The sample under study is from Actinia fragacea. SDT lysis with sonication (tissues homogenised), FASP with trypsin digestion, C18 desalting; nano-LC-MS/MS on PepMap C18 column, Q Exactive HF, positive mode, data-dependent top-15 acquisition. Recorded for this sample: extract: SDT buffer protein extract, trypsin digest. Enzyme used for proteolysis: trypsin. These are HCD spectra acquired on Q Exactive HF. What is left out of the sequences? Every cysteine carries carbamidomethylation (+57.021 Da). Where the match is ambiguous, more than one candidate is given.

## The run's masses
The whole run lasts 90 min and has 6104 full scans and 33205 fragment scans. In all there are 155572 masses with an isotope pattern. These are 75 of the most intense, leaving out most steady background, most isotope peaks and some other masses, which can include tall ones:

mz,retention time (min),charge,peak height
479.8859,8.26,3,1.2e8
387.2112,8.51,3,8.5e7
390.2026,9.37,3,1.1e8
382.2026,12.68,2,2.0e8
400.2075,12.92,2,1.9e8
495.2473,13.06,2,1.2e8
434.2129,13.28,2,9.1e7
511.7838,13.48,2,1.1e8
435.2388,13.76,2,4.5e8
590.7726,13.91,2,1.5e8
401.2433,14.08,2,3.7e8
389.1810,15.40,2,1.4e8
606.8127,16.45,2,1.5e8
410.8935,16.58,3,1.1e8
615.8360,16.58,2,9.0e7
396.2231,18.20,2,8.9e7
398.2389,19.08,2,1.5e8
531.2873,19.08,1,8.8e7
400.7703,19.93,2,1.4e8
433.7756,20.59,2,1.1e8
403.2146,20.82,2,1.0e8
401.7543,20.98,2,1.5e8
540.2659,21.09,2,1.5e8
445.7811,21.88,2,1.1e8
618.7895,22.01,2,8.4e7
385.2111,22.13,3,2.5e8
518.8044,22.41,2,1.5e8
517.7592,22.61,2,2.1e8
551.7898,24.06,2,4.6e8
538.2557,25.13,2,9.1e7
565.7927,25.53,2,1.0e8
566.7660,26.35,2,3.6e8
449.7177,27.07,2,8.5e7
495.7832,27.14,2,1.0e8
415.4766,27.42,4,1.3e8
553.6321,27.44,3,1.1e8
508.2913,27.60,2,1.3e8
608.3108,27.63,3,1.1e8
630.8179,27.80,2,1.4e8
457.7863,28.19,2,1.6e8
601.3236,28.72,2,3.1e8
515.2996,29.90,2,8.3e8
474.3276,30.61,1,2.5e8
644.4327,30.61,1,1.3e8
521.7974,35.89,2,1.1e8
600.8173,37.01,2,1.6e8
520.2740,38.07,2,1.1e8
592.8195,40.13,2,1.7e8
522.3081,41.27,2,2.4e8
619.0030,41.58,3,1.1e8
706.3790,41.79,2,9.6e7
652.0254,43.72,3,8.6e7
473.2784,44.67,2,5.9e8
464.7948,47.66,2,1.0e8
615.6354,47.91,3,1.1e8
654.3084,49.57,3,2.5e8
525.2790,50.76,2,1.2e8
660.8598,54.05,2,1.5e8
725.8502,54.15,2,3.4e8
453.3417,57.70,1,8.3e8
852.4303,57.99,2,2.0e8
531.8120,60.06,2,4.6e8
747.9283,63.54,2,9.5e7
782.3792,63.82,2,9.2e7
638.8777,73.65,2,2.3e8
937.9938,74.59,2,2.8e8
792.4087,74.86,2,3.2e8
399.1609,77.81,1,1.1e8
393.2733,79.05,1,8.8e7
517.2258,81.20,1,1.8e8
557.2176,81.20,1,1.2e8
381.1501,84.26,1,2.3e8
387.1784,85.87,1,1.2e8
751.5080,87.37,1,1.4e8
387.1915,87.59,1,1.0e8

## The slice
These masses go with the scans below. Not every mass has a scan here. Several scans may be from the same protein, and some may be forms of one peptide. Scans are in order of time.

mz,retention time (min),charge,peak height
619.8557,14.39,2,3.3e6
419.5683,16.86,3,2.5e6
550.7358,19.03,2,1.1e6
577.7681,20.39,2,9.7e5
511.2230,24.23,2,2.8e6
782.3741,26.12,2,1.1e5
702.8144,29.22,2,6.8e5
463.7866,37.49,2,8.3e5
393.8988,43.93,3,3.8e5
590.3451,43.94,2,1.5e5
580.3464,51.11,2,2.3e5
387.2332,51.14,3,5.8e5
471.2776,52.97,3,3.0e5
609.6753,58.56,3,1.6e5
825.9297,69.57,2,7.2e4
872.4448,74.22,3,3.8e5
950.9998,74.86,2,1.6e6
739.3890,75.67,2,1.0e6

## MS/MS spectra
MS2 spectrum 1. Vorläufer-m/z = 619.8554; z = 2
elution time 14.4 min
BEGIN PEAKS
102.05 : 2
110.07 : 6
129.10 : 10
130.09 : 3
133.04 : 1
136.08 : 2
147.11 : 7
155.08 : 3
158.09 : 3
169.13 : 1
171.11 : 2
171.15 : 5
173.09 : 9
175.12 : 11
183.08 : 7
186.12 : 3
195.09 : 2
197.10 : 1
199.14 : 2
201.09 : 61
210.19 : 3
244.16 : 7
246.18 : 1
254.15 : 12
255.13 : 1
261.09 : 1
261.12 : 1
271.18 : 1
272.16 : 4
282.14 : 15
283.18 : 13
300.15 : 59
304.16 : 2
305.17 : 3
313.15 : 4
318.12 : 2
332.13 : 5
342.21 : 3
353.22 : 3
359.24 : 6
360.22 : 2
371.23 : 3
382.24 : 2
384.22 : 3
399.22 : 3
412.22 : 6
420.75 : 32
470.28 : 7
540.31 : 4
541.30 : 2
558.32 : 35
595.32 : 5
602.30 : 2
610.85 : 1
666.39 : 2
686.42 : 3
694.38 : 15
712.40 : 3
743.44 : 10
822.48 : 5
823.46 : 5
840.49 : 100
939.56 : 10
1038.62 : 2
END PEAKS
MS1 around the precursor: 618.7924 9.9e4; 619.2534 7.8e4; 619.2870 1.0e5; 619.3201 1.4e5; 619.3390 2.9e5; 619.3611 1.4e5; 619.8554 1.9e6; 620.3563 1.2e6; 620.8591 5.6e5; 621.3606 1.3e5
Peak labels: 743.44 (y7), 840.49 (y8), 939.56 (y9), 171.11 (b2), 300.15 (b3), 399.22 (b4), 412.22 (y4-H2O), 822.48 (y8-H2O), 823.46 (y8-NH3), 282.14 (b3-H2O), 272.16 (a3), 371.23 (a4), 610.85 (prec-H2O²⁺), 313.15 (internal-PNT), 102.05 (imm E)
Assignment: GIEVPTVLPNTV (confidence 30%)
Source protein: Intersectin-1-like isoform X1 (LOC116291310, A0A6P8HF09, Actinia tenebrosa), if the peptide is right

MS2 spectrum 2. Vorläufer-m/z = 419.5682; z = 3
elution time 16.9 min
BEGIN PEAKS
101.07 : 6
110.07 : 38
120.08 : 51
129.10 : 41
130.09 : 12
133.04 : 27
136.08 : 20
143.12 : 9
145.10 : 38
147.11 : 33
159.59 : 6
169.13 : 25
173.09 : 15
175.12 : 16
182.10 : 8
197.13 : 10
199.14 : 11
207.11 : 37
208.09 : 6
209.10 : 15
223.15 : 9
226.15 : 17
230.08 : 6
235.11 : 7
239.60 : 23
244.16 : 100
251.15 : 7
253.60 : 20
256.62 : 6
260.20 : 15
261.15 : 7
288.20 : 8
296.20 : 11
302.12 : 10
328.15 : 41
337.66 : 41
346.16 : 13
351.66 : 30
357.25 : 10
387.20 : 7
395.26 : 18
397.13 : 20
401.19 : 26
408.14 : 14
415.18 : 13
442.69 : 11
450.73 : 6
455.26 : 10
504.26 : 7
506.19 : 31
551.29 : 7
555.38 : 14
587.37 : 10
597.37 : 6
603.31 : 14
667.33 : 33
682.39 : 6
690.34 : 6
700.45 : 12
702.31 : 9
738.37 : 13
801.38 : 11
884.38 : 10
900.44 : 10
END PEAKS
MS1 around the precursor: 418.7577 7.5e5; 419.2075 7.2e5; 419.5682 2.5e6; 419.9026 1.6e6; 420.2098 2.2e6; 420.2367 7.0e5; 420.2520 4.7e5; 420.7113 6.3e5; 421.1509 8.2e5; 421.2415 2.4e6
Peak labels: none
Assignment: not identified

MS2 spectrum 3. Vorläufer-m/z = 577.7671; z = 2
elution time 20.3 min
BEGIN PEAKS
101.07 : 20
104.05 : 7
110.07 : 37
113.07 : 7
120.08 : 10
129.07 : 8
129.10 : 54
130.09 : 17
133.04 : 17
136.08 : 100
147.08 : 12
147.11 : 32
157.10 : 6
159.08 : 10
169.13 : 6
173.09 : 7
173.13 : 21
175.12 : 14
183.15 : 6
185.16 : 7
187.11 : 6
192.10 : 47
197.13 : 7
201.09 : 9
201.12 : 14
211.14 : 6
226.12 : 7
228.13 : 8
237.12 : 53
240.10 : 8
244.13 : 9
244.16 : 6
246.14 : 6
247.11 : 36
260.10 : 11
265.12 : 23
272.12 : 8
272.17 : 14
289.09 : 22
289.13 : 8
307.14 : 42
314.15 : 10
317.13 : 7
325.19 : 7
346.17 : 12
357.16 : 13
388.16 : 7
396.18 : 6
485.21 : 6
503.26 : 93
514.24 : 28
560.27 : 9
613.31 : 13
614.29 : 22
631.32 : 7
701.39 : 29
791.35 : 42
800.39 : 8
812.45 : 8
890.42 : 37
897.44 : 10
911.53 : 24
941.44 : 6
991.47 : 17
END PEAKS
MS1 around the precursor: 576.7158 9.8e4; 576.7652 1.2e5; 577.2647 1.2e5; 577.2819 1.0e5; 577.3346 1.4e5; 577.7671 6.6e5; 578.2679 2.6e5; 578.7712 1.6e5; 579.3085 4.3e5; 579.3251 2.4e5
Peak labels: 147.11 (y1), 307.14 (y2), 503.26 (y4), 631.32 (y5), 791.35 (y6), 396.18 (y6²⁺), 890.42 (y7), 991.47 (y8), 265.12 (b2), 129.10 (y1-H2O), 130.09 (y1-NH3), 289.13 (y2-H2O), 614.29 (y5-NH3), 247.11 (b2-H2O), 346.17 (b3-H2O), 237.12 (a2), 169.13 (internal-PV-CO), 173.13 (internal-TV-CO), 197.13 (internal-PV), 201.12 (internal-TV), 226.12 (internal-QP), 260.10 (internal-VC), 289.09 (internal-CQ), 325.19 (internal-QPV), 357.16 (internal-PVC), 388.16 (internal-VCQ), 485.21 (internal-VCQP), 101.07 (imm Q), 133.04 (imm C(cam)), 136.08 (imm Y)
Assignment: YTVCQPVCK (confidence 99%)
Source protein: Uncharacterized protein LOC116294908 (LOC116294908, A0A6P8I0Q2, Actinia tenebrosa)

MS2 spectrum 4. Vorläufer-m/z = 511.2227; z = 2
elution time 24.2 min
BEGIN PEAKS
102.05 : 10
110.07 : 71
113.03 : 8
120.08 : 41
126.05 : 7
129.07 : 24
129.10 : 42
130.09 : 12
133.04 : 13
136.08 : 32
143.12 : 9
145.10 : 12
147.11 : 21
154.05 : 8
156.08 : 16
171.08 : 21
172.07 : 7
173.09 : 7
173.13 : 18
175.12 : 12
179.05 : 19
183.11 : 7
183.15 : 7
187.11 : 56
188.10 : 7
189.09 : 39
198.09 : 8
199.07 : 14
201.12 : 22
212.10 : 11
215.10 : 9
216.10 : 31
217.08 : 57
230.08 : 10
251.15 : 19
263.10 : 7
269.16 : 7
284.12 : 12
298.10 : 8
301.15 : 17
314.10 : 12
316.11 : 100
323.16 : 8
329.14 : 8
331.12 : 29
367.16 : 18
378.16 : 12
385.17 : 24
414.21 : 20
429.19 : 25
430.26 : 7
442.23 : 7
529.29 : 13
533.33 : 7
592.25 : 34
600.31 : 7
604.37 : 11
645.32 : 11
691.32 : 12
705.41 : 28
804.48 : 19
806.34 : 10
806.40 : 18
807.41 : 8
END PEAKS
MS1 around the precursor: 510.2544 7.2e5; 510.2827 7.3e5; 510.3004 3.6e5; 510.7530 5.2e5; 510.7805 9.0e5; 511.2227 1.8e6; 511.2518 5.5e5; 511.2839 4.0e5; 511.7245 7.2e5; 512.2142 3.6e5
Peak labels: 179.05 (y1), 316.11 (y2), 429.19 (y3), 592.25 (y4), 691.32 (y5), 806.34 (y6), 216.10 (b2), 331.12 (b3), 298.10 (y2-H2O), 198.09 (b2-H2O), 199.07 (b2-NH3), 314.10 (b3-NH3), 188.10 (a2), 329.14 (internal-NDV), 378.16 (internal-DVY), 414.21 (internal-YLH), 110.07 (imm H), 133.04 (imm C(cam)), 136.08 (imm Y)
Assignment: TNDVYLHC (confidence 99%)
Source protein: ZP domain-containing protein-like (LOC116286477, A0A6P8H8V9, Actinia tenebrosa)

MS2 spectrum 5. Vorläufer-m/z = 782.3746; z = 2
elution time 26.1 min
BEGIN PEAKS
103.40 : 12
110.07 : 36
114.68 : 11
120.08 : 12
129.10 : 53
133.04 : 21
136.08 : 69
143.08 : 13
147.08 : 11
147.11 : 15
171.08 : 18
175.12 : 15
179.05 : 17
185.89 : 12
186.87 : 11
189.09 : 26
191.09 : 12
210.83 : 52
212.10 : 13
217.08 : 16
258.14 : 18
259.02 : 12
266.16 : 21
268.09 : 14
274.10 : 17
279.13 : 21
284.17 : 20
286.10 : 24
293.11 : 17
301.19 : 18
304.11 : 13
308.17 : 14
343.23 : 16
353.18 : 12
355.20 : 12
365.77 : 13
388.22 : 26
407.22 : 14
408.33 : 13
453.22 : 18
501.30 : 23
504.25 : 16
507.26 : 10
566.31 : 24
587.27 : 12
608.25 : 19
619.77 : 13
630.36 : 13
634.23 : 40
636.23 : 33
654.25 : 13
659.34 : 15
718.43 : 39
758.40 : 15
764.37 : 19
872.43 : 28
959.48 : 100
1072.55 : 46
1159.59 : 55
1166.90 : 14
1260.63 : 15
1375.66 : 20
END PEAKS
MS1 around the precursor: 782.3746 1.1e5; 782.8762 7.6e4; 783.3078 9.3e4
Peak labels: 147.11 (y1), 301.19 (y3), 388.22 (y4), 501.30 (y5), 758.40 (y7), 872.43 (y8), 959.48 (y9), 1072.55 (y10), 1159.59 (y11), 1260.63 (y12), 1375.66 (y13), 189.09 (b2), 304.11 (b3), 129.10 (y1-H2O), 171.08 (b2-H2O), 286.10 (b3-H2O), 587.27 (b6-H2O), 258.14 (internal-LSG), 355.20 (internal-LSGP)
Assignment: STDTSLSNEQLSGPK (confidence 99%)
Source protein: SR-related and CTD-associated factor 4-like (LOC116305297, A0A6P8IVC0, Actinia tenebrosa)

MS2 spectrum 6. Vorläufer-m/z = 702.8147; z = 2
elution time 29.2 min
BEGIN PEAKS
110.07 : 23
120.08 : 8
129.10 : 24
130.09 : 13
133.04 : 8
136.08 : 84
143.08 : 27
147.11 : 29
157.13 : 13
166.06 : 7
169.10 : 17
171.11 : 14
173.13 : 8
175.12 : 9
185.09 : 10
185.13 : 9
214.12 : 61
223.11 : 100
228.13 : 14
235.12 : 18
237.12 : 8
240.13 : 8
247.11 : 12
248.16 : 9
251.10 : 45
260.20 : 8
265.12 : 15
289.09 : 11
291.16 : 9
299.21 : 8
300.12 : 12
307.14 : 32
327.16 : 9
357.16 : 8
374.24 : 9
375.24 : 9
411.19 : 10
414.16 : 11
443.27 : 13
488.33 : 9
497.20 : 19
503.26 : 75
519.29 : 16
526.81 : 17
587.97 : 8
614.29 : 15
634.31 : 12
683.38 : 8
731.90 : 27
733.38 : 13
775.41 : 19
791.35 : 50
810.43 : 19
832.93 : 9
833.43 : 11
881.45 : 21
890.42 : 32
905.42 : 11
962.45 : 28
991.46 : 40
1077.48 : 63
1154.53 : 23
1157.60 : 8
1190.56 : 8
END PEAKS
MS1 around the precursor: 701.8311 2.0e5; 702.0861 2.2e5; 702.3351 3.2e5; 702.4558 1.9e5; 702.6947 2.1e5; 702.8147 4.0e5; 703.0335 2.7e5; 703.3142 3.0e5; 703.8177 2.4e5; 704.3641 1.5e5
Compared with scan 3, this peptide measures about 250.10 Da heavier. Shared peaks include that scan's y1, y2, y4, y6, y7 and y8.
Peak labels: 147.11 (y1), 307.14 (y2), 503.26 (y4), 791.35 (y6), 890.42 (y7), 991.46 (y8), 1154.53 (y9), 251.10 (b2), 414.16 (b3), 129.10 (y1-H2O), 130.09 (y1-NH3), 497.20 (b4-H2O), 223.11 (a2), 237.12 (internal-YT-CO), 247.11 (internal-YT-H2O), 265.12 (internal-YT), 289.09 (internal-CQ), 357.16 (internal-PVC), 133.04 (imm C(cam)), 136.08 (imm Y)
Assignment: SYYTVCQPVCK (confidence 99%)
Source protein: Uncharacterized protein LOC116294908 (LOC116294908, A0A6P8I0Q2, Actinia tenebrosa)

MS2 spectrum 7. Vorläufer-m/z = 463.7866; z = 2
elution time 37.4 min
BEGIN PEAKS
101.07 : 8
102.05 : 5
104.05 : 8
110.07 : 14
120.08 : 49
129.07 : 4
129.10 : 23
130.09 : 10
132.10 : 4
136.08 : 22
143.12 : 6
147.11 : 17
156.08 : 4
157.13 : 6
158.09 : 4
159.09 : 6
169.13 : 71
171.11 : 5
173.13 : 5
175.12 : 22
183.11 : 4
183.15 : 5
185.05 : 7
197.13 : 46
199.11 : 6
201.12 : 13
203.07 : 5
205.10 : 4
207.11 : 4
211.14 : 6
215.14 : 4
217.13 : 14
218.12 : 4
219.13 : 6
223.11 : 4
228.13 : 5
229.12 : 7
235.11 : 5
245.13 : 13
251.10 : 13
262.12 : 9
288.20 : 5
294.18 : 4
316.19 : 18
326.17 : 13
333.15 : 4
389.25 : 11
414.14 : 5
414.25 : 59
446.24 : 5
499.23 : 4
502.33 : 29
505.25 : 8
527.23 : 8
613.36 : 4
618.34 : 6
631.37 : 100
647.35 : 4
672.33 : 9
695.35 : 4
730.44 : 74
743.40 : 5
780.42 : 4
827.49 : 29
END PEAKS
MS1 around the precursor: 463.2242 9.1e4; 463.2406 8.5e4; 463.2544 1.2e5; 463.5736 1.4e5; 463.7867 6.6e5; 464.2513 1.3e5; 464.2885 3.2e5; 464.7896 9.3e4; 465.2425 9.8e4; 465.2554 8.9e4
Peak labels: 175.12 (y1), 288.20 (y2), 389.25 (y3), 502.33 (y4), 631.37 (y5), 730.44 (y6), 827.49 (y7), 414.25 (y7²⁺), 197.13 (b2), 158.09 (y1-NH3), 613.36 (y5-H2O), 169.13 (a2), 201.12 (internal-VE-CO), 215.14 (internal-IT), 229.12 (internal-VE), 326.17 (internal-PVE), 102.05 (imm E)
Assignment: VPVEITIR (confidence 99%)
Source protein: UMP-CMP kinase (LOC116299753, A0A6P8I6Z7, Actinia tenebrosa)

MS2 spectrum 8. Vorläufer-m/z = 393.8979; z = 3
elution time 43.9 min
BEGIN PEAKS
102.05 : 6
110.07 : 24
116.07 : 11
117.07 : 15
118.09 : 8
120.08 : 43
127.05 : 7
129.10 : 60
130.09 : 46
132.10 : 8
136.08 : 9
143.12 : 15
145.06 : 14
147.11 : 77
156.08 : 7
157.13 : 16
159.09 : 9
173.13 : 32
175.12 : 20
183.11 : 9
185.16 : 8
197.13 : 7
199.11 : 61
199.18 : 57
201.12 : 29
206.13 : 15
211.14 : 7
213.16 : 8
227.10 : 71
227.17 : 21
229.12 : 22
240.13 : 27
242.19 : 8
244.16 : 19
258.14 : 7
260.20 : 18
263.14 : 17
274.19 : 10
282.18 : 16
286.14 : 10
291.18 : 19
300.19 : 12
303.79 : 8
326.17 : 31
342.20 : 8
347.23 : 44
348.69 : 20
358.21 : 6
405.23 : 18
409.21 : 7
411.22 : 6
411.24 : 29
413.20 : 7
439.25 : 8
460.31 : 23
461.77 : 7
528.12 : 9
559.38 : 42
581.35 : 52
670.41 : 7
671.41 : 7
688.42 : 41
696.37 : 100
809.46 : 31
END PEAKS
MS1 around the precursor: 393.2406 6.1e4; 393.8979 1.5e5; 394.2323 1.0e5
Peak labels: 175.12 (y1), 274.19 (y2), 411.24 (y3), 206.13 (y3²⁺), 581.35 (y5), 291.18 (y5²⁺), 696.37 (y6), 348.69 (y6²⁺), 809.46 (y7), 405.23 (y7²⁺), 461.77 (y8²⁺), 145.06 (b2), 258.14 (b3), 127.05 (b2-H2O), 240.13 (b3-H2O), 117.07 (a2), 286.14 (internal-LDG), 342.20 (internal-LLD), 110.07 (imm H)
Assignment: GSLLLDGIHVR (confidence 99%)
Source protein: 2-oxoglutarate dehydrogenase, mitochondrial (LOC116302567, A0A6P8ILR2, Actinia tenebrosa)

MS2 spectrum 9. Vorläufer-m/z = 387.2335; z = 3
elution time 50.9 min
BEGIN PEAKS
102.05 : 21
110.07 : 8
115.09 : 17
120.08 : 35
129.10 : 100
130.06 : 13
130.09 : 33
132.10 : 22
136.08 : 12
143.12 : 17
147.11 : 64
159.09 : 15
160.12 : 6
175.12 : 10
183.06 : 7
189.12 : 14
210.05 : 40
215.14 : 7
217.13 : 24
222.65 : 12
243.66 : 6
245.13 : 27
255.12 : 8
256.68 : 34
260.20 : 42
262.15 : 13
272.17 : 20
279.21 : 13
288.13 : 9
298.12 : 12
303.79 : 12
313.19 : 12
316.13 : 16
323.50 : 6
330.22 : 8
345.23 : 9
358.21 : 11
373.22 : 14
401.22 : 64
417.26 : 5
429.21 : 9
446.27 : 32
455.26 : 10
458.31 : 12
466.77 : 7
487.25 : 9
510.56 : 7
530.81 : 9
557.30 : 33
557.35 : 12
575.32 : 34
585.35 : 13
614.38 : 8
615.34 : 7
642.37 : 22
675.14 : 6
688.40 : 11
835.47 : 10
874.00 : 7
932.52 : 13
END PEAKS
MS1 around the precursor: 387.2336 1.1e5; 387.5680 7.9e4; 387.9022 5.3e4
Peak labels: 147.11 (y1), 260.20 (y2), 446.27 (y3), 575.32 (y4), 688.40 (y5), 835.47 (y6), 932.52 (y7), 466.77 (y7²⁺), 530.81 (y8²⁺), 129.10 (y1-H2O), 130.09 (y1-NH3), 557.30 (y4-H2O), 455.26 (b4-NH3), 358.21 (internal-PFI), 373.22 (internal-KPF), 429.21 (internal-IEW), 487.25 (internal-PFIE), 102.05 (imm E), 120.08 (imm F), 159.09 (imm W)
Assignment: VKPFIEWLK (confidence 99%)
Source protein: Eukaryotic translation initiation factor 5 (LOC116294379, A0A6P8HRS7, Actinia tenebrosa)

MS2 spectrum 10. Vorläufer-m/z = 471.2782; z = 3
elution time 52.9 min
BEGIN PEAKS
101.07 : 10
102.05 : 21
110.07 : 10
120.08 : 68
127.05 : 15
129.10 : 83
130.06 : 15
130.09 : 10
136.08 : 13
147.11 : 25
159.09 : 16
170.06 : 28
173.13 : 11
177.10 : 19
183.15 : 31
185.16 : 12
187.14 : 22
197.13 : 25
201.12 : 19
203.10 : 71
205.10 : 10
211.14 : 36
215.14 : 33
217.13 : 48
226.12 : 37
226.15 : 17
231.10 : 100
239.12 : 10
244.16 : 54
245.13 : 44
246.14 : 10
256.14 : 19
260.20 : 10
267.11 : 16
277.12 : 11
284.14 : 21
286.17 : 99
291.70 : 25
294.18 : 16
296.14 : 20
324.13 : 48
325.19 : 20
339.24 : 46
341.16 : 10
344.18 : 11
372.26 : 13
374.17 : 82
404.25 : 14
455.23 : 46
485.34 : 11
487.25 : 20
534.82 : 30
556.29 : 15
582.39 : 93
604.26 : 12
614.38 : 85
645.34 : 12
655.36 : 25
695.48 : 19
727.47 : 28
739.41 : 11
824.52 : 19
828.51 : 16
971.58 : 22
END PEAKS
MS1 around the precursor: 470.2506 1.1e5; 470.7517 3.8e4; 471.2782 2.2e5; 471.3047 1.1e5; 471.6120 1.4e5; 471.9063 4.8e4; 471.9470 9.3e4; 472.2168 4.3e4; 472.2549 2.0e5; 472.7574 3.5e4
Peak labels: 147.11 (y1), 244.16 (y2), 372.26 (y3), 485.34 (y4), 582.39 (y5), 291.70 (y5²⁺), 695.48 (y6), 824.52 (y7), 971.58 (y8), 534.82 (y9²⁺), 231.10 (b2), 344.18 (b3), 129.10 (y1-H2O), 130.09 (y1-NH3), 226.15 (y2-H2O), 404.25 (y7-NH3²⁺), 203.10 (a2), 339.24 (internal-PLK), 374.17 (internal-PFE), 487.25 (internal-EIPF), 102.05 (imm E), 120.08 (imm F)
Assignment: TEIPFEIPLKPK (confidence 99%)
Source protein: Vacuolar protein sorting-associated protein 26C (LOC116291810, A0A6P8HEN3, Actinia tenebrosa)

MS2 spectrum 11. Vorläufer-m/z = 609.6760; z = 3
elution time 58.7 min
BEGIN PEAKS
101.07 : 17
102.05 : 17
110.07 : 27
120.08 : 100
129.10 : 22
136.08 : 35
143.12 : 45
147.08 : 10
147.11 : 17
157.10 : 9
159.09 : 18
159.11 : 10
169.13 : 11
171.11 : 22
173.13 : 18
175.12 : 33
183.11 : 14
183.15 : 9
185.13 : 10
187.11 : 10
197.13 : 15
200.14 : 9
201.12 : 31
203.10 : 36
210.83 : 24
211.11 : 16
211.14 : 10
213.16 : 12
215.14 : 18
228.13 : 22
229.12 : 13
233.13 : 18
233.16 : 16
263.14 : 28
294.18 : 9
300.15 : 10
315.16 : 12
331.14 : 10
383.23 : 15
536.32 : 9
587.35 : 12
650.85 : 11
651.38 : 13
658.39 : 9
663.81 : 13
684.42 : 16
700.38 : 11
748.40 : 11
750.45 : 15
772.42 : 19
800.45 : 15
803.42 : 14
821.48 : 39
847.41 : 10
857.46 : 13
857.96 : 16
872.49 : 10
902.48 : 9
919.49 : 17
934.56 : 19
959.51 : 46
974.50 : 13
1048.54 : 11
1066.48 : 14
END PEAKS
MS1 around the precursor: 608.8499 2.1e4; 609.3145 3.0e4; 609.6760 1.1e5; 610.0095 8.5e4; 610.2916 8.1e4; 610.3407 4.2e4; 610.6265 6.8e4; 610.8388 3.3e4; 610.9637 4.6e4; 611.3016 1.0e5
Peak labels: 175.12 (y1), 651.38 (y5), 750.45 (y6), 821.48 (y7), 934.56 (y8), 536.32 (y9²⁺), 650.85 (y11²⁺), 700.38 (y12²⁺), 800.45 (y14²⁺), 857.46 (y15²⁺), 228.13 (b2), 315.16 (b3), 211.11 (b2-NH3), 200.14 (a2), 110.07 (imm H), 136.08 (imm Y), 857.96 (y15²⁺ 13C)
Assignment: INSLVNDHLAVYSLIR (confidence 99%)
Source protein: 2-oxoglutarate dehydrogenase, mitochondrial (LOC116302567, A0A6P8ILR2, Actinia tenebrosa)

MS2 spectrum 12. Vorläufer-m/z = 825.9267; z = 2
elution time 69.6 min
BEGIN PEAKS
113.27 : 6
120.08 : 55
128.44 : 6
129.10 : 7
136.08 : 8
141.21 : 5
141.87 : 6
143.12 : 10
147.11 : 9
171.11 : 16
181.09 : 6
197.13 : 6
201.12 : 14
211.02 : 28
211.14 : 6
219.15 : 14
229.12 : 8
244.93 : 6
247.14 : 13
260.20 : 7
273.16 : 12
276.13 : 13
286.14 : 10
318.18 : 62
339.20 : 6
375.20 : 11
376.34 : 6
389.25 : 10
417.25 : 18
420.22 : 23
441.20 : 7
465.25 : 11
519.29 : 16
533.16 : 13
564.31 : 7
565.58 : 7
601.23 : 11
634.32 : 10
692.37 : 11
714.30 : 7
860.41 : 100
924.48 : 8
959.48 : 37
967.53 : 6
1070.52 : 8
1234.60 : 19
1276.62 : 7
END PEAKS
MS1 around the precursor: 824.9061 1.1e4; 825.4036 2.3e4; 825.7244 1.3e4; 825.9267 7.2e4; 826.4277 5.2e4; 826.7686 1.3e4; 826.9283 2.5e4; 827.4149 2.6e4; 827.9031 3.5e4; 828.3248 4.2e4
Peak labels: 147.11 (y1), 260.20 (y2), 420.22 (y3), 519.29 (y4), 634.32 (y5), 860.41 (y7), 959.48 (y8), 1234.60 (y10), 171.11 (b2), 318.18 (b3), 417.25 (b4), 564.31 (b5), 692.37 (b6), 129.10 (y1-H2O), 1070.52 (y9-NH3), 143.12 (a2), 389.25 (a4), 197.13 (internal-VP), 219.15 (internal-VF-CO), 247.14 (internal-VF), 276.13 (internal-FQ), 375.20 (internal-VFQ), 441.20 (internal-VPED), 601.23 (internal-PEDVC), 714.30 (internal-PEDVCI), 120.08 (imm F)
Assignment: AVFVFQVPEDVCIK (confidence 99%)
Source protein: UMP-CMP kinase (LOC116299753, A0A6P8I6Z7, Actinia tenebrosa)

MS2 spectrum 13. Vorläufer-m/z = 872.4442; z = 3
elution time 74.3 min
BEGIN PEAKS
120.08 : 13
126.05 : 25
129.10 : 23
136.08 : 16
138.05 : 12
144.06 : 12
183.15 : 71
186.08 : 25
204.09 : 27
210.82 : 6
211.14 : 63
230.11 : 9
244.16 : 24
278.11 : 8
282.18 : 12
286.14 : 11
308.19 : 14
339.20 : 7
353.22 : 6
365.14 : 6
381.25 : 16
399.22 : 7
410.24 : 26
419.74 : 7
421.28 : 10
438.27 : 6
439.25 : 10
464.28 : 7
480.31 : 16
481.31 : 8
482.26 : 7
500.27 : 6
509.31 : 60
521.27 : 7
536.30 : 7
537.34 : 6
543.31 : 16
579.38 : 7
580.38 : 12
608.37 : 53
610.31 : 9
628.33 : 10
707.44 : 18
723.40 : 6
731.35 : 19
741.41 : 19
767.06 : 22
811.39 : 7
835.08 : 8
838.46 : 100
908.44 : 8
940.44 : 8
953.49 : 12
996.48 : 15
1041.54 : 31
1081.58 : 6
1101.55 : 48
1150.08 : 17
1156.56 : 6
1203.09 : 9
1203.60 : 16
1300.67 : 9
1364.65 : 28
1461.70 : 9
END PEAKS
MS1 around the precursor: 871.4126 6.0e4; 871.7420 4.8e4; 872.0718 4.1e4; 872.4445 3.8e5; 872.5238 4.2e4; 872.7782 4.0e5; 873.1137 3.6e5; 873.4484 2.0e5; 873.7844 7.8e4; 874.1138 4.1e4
Peak labels: none
Assignment: not identified

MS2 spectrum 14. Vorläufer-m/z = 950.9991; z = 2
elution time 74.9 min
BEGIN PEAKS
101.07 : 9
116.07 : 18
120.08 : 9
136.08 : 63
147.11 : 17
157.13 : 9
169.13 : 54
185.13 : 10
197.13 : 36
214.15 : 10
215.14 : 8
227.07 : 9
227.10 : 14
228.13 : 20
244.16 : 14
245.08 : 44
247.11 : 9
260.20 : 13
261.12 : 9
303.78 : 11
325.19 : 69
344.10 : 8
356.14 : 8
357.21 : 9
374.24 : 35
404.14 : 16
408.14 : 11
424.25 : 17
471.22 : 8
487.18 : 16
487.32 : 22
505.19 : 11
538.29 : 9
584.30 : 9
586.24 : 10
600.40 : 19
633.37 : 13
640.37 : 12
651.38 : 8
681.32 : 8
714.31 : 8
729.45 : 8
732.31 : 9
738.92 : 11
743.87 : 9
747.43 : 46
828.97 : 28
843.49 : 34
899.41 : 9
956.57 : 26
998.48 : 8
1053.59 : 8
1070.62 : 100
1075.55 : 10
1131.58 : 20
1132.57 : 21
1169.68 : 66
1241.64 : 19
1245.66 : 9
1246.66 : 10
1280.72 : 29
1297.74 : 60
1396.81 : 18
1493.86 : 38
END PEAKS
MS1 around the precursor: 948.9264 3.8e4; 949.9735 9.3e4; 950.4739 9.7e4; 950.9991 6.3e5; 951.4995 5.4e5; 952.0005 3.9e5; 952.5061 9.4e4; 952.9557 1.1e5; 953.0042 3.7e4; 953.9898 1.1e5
Peak labels: 147.11 (y1), 260.20 (y2), 374.24 (y3), 487.32 (y4), 600.40 (y5), 729.45 (y6), 843.49 (y7), 956.57 (y8), 1070.62 (y9), 1169.68 (y10), 1297.74 (y11), 1396.81 (y12), 1493.86 (y13), 747.43 (y13²⁺), 828.97 (y14²⁺), 245.08 (b2), 408.14 (b3), 505.19 (b4), 732.31 (b6), 357.21 (y3-NH3), 1053.59 (y9-NH3), 1280.72 (y11-NH3), 640.37 (y11-H2O²⁺), 738.92 (y13-NH3²⁺), 227.07 (b2-H2O), 487.18 (b4-H2O), 586.24 (b5-H2O), 714.31 (b6-H2O), 169.13 (internal-PV-CO), 197.13 (internal-PV), 228.13 (internal-VQ), 261.12 (internal-YP), 325.19 (internal-PVQ), 424.25 (internal-PVQV), 471.22 (internal-NLNE), 538.29 (internal-PVQVN), 651.38 (internal-PVQVNL), 101.07 (imm Q), 136.08 (imm Y)
Assignment: EDYPVQVNLNELLNIK (confidence 99%)
Source protein: ZP domain-containing protein-like (LOC116286477, A0A6P8H8V9, Actinia tenebrosa)

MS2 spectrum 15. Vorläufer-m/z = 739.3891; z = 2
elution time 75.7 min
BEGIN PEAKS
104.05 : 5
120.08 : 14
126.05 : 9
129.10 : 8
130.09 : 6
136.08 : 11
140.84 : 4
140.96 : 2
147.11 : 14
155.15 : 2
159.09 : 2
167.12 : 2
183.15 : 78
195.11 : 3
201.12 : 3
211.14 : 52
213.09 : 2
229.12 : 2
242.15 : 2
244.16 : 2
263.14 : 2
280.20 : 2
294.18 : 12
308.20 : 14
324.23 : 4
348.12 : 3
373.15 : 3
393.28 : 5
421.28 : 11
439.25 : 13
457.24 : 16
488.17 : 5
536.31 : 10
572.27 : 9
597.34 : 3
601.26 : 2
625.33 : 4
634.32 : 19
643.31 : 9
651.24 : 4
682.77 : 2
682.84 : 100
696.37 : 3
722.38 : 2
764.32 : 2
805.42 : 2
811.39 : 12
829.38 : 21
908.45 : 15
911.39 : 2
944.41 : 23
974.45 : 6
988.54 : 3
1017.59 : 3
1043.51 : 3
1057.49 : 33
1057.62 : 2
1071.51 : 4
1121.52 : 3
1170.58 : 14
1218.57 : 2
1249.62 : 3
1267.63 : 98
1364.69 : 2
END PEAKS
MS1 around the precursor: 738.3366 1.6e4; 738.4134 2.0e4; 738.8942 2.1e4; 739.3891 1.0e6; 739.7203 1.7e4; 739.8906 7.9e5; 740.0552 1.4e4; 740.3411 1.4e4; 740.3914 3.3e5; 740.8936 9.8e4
Peak labels: 147.11 (y1), 294.18 (y2), 457.24 (y3), 572.27 (y4), 643.31 (y5), 829.38 (y6), 944.41 (y7), 1057.49 (y8), 1170.58 (y9), 1267.63 (y10), 634.32 (y10²⁺), 1364.69 (y11), 682.84 (y11²⁺), 211.14 (b2), 308.20 (b3), 421.28 (b4), 129.10 (y1-H2O), 130.09 (y1-NH3), 1249.62 (y10-H2O), 183.15 (a2), 280.20 (a3), 393.28 (a4), 167.12 (internal-PP-CO), 195.11 (internal-PP), 201.12 (internal-ID-CO), 229.12 (internal-ID), 324.23 (internal-PII), 373.15 (internal-DWA), 439.25 (internal-PIID), 488.17 (internal-DWAD), 536.31 (internal-PPIID), 625.33 (internal-PIIDW), 696.37 (internal-PIIDWA), 722.38 (internal-PPIIDW), 120.08 (imm F), 136.08 (imm Y), 159.09 (imm W)
Assignment: LPPIIDWADYFK (confidence 99%)
Source protein: Uncharacterized protein LOC116294908 (LOC116294908, A0A6P8I0Q2, Actinia tenebrosa)

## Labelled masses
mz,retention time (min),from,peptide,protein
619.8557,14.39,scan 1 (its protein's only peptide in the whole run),GIEVPTVLPNTV (only a guess),"Intersectin-1-like isoform X1 (A0A6P8HF09), if the peptide is right (rests on one peptide)"
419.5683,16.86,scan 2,unknown,-
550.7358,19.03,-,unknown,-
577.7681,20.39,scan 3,YTVCQPVCK,Uncharacterized protein LOC116294908 (A0A6P8I0Q2)
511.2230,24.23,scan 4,TNDVYLHC,ZP domain-containing protein-like (A0A6P8H8V9)
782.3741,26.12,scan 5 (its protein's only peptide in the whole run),STDTSLSNEQLSGPK,SR-related and CTD-associated factor 4-like (A0A6P8IVC0) (rests on one peptide)
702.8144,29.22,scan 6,SYYTVCQPVCK,Uncharacterized protein LOC116294908 (A0A6P8I0Q2)
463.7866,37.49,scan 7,VPVEITIR,UMP-CMP kinase (A0A6P8I6Z7)
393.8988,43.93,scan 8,GSLLLDGIHVR,"2-oxoglutarate dehydrogenase, mitochondrial (A0A6P8ILR2)"
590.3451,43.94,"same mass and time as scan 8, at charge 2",GSLLLDGIHVR,"2-oxoglutarate dehydrogenase, mitochondrial (A0A6P8ILR2)"
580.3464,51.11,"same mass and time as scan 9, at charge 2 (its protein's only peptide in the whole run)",VKPFIEWLK,Eukaryotic translation initiation factor 5 (A0A6P8HRS7) (rests on one peptide)
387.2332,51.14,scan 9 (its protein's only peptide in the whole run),VKPFIEWLK,Eukaryotic translation initiation factor 5 (A0A6P8HRS7) (rests on one peptide)
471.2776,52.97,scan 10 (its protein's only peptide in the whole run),TEIPFEIPLKPK,Vacuolar protein sorting-associated protein 26C (A0A6P8HEN3) (rests on one peptide)
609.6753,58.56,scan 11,INSLVNDHLAVYSLIR,"2-oxoglutarate dehydrogenase, mitochondrial (A0A6P8ILR2)"
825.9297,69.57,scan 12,AVFVFQVPEDVCIK,UMP-CMP kinase (A0A6P8I6Z7)
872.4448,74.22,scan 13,unknown,-
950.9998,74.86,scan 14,EDYPVQVNLNELLNIK,ZP domain-containing protein-like (A0A6P8H8V9)
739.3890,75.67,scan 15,LPPIIDWADYFK,Uncharacterized protein LOC116294908 (A0A6P8I0Q2)

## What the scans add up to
- Scans 3, 6 and 15: 3 peptides of Uncharacterized protein LOC116294908 (LOC116294908, A0A6P8I0Q2, Actinia tenebrosa). These scans cover residues 252-262 and 301-312 of its 365 residues.
- Scans 4 and 14: 2 peptides of ZP domain-containing protein-like (LOC116286477, A0A6P8H8V9, Actinia tenebrosa). These scans cover residues 190-205 and 275-282 of its 392 residues.
- Scans 7 and 12: 2 peptides of UMP-CMP kinase (LOC116299753, A0A6P8I6Z7, Actinia tenebrosa). These scans cover residues 84-91 and 132-145 of its 213 residues.
- Scans 8 and 11: 2 peptides of 2-oxoglutarate dehydrogenase, mitochondrial (LOC116302567, A0A6P8ILR2, Actinia tenebrosa). These scans cover residues 112-127 and 649-659 of its 1001 residues.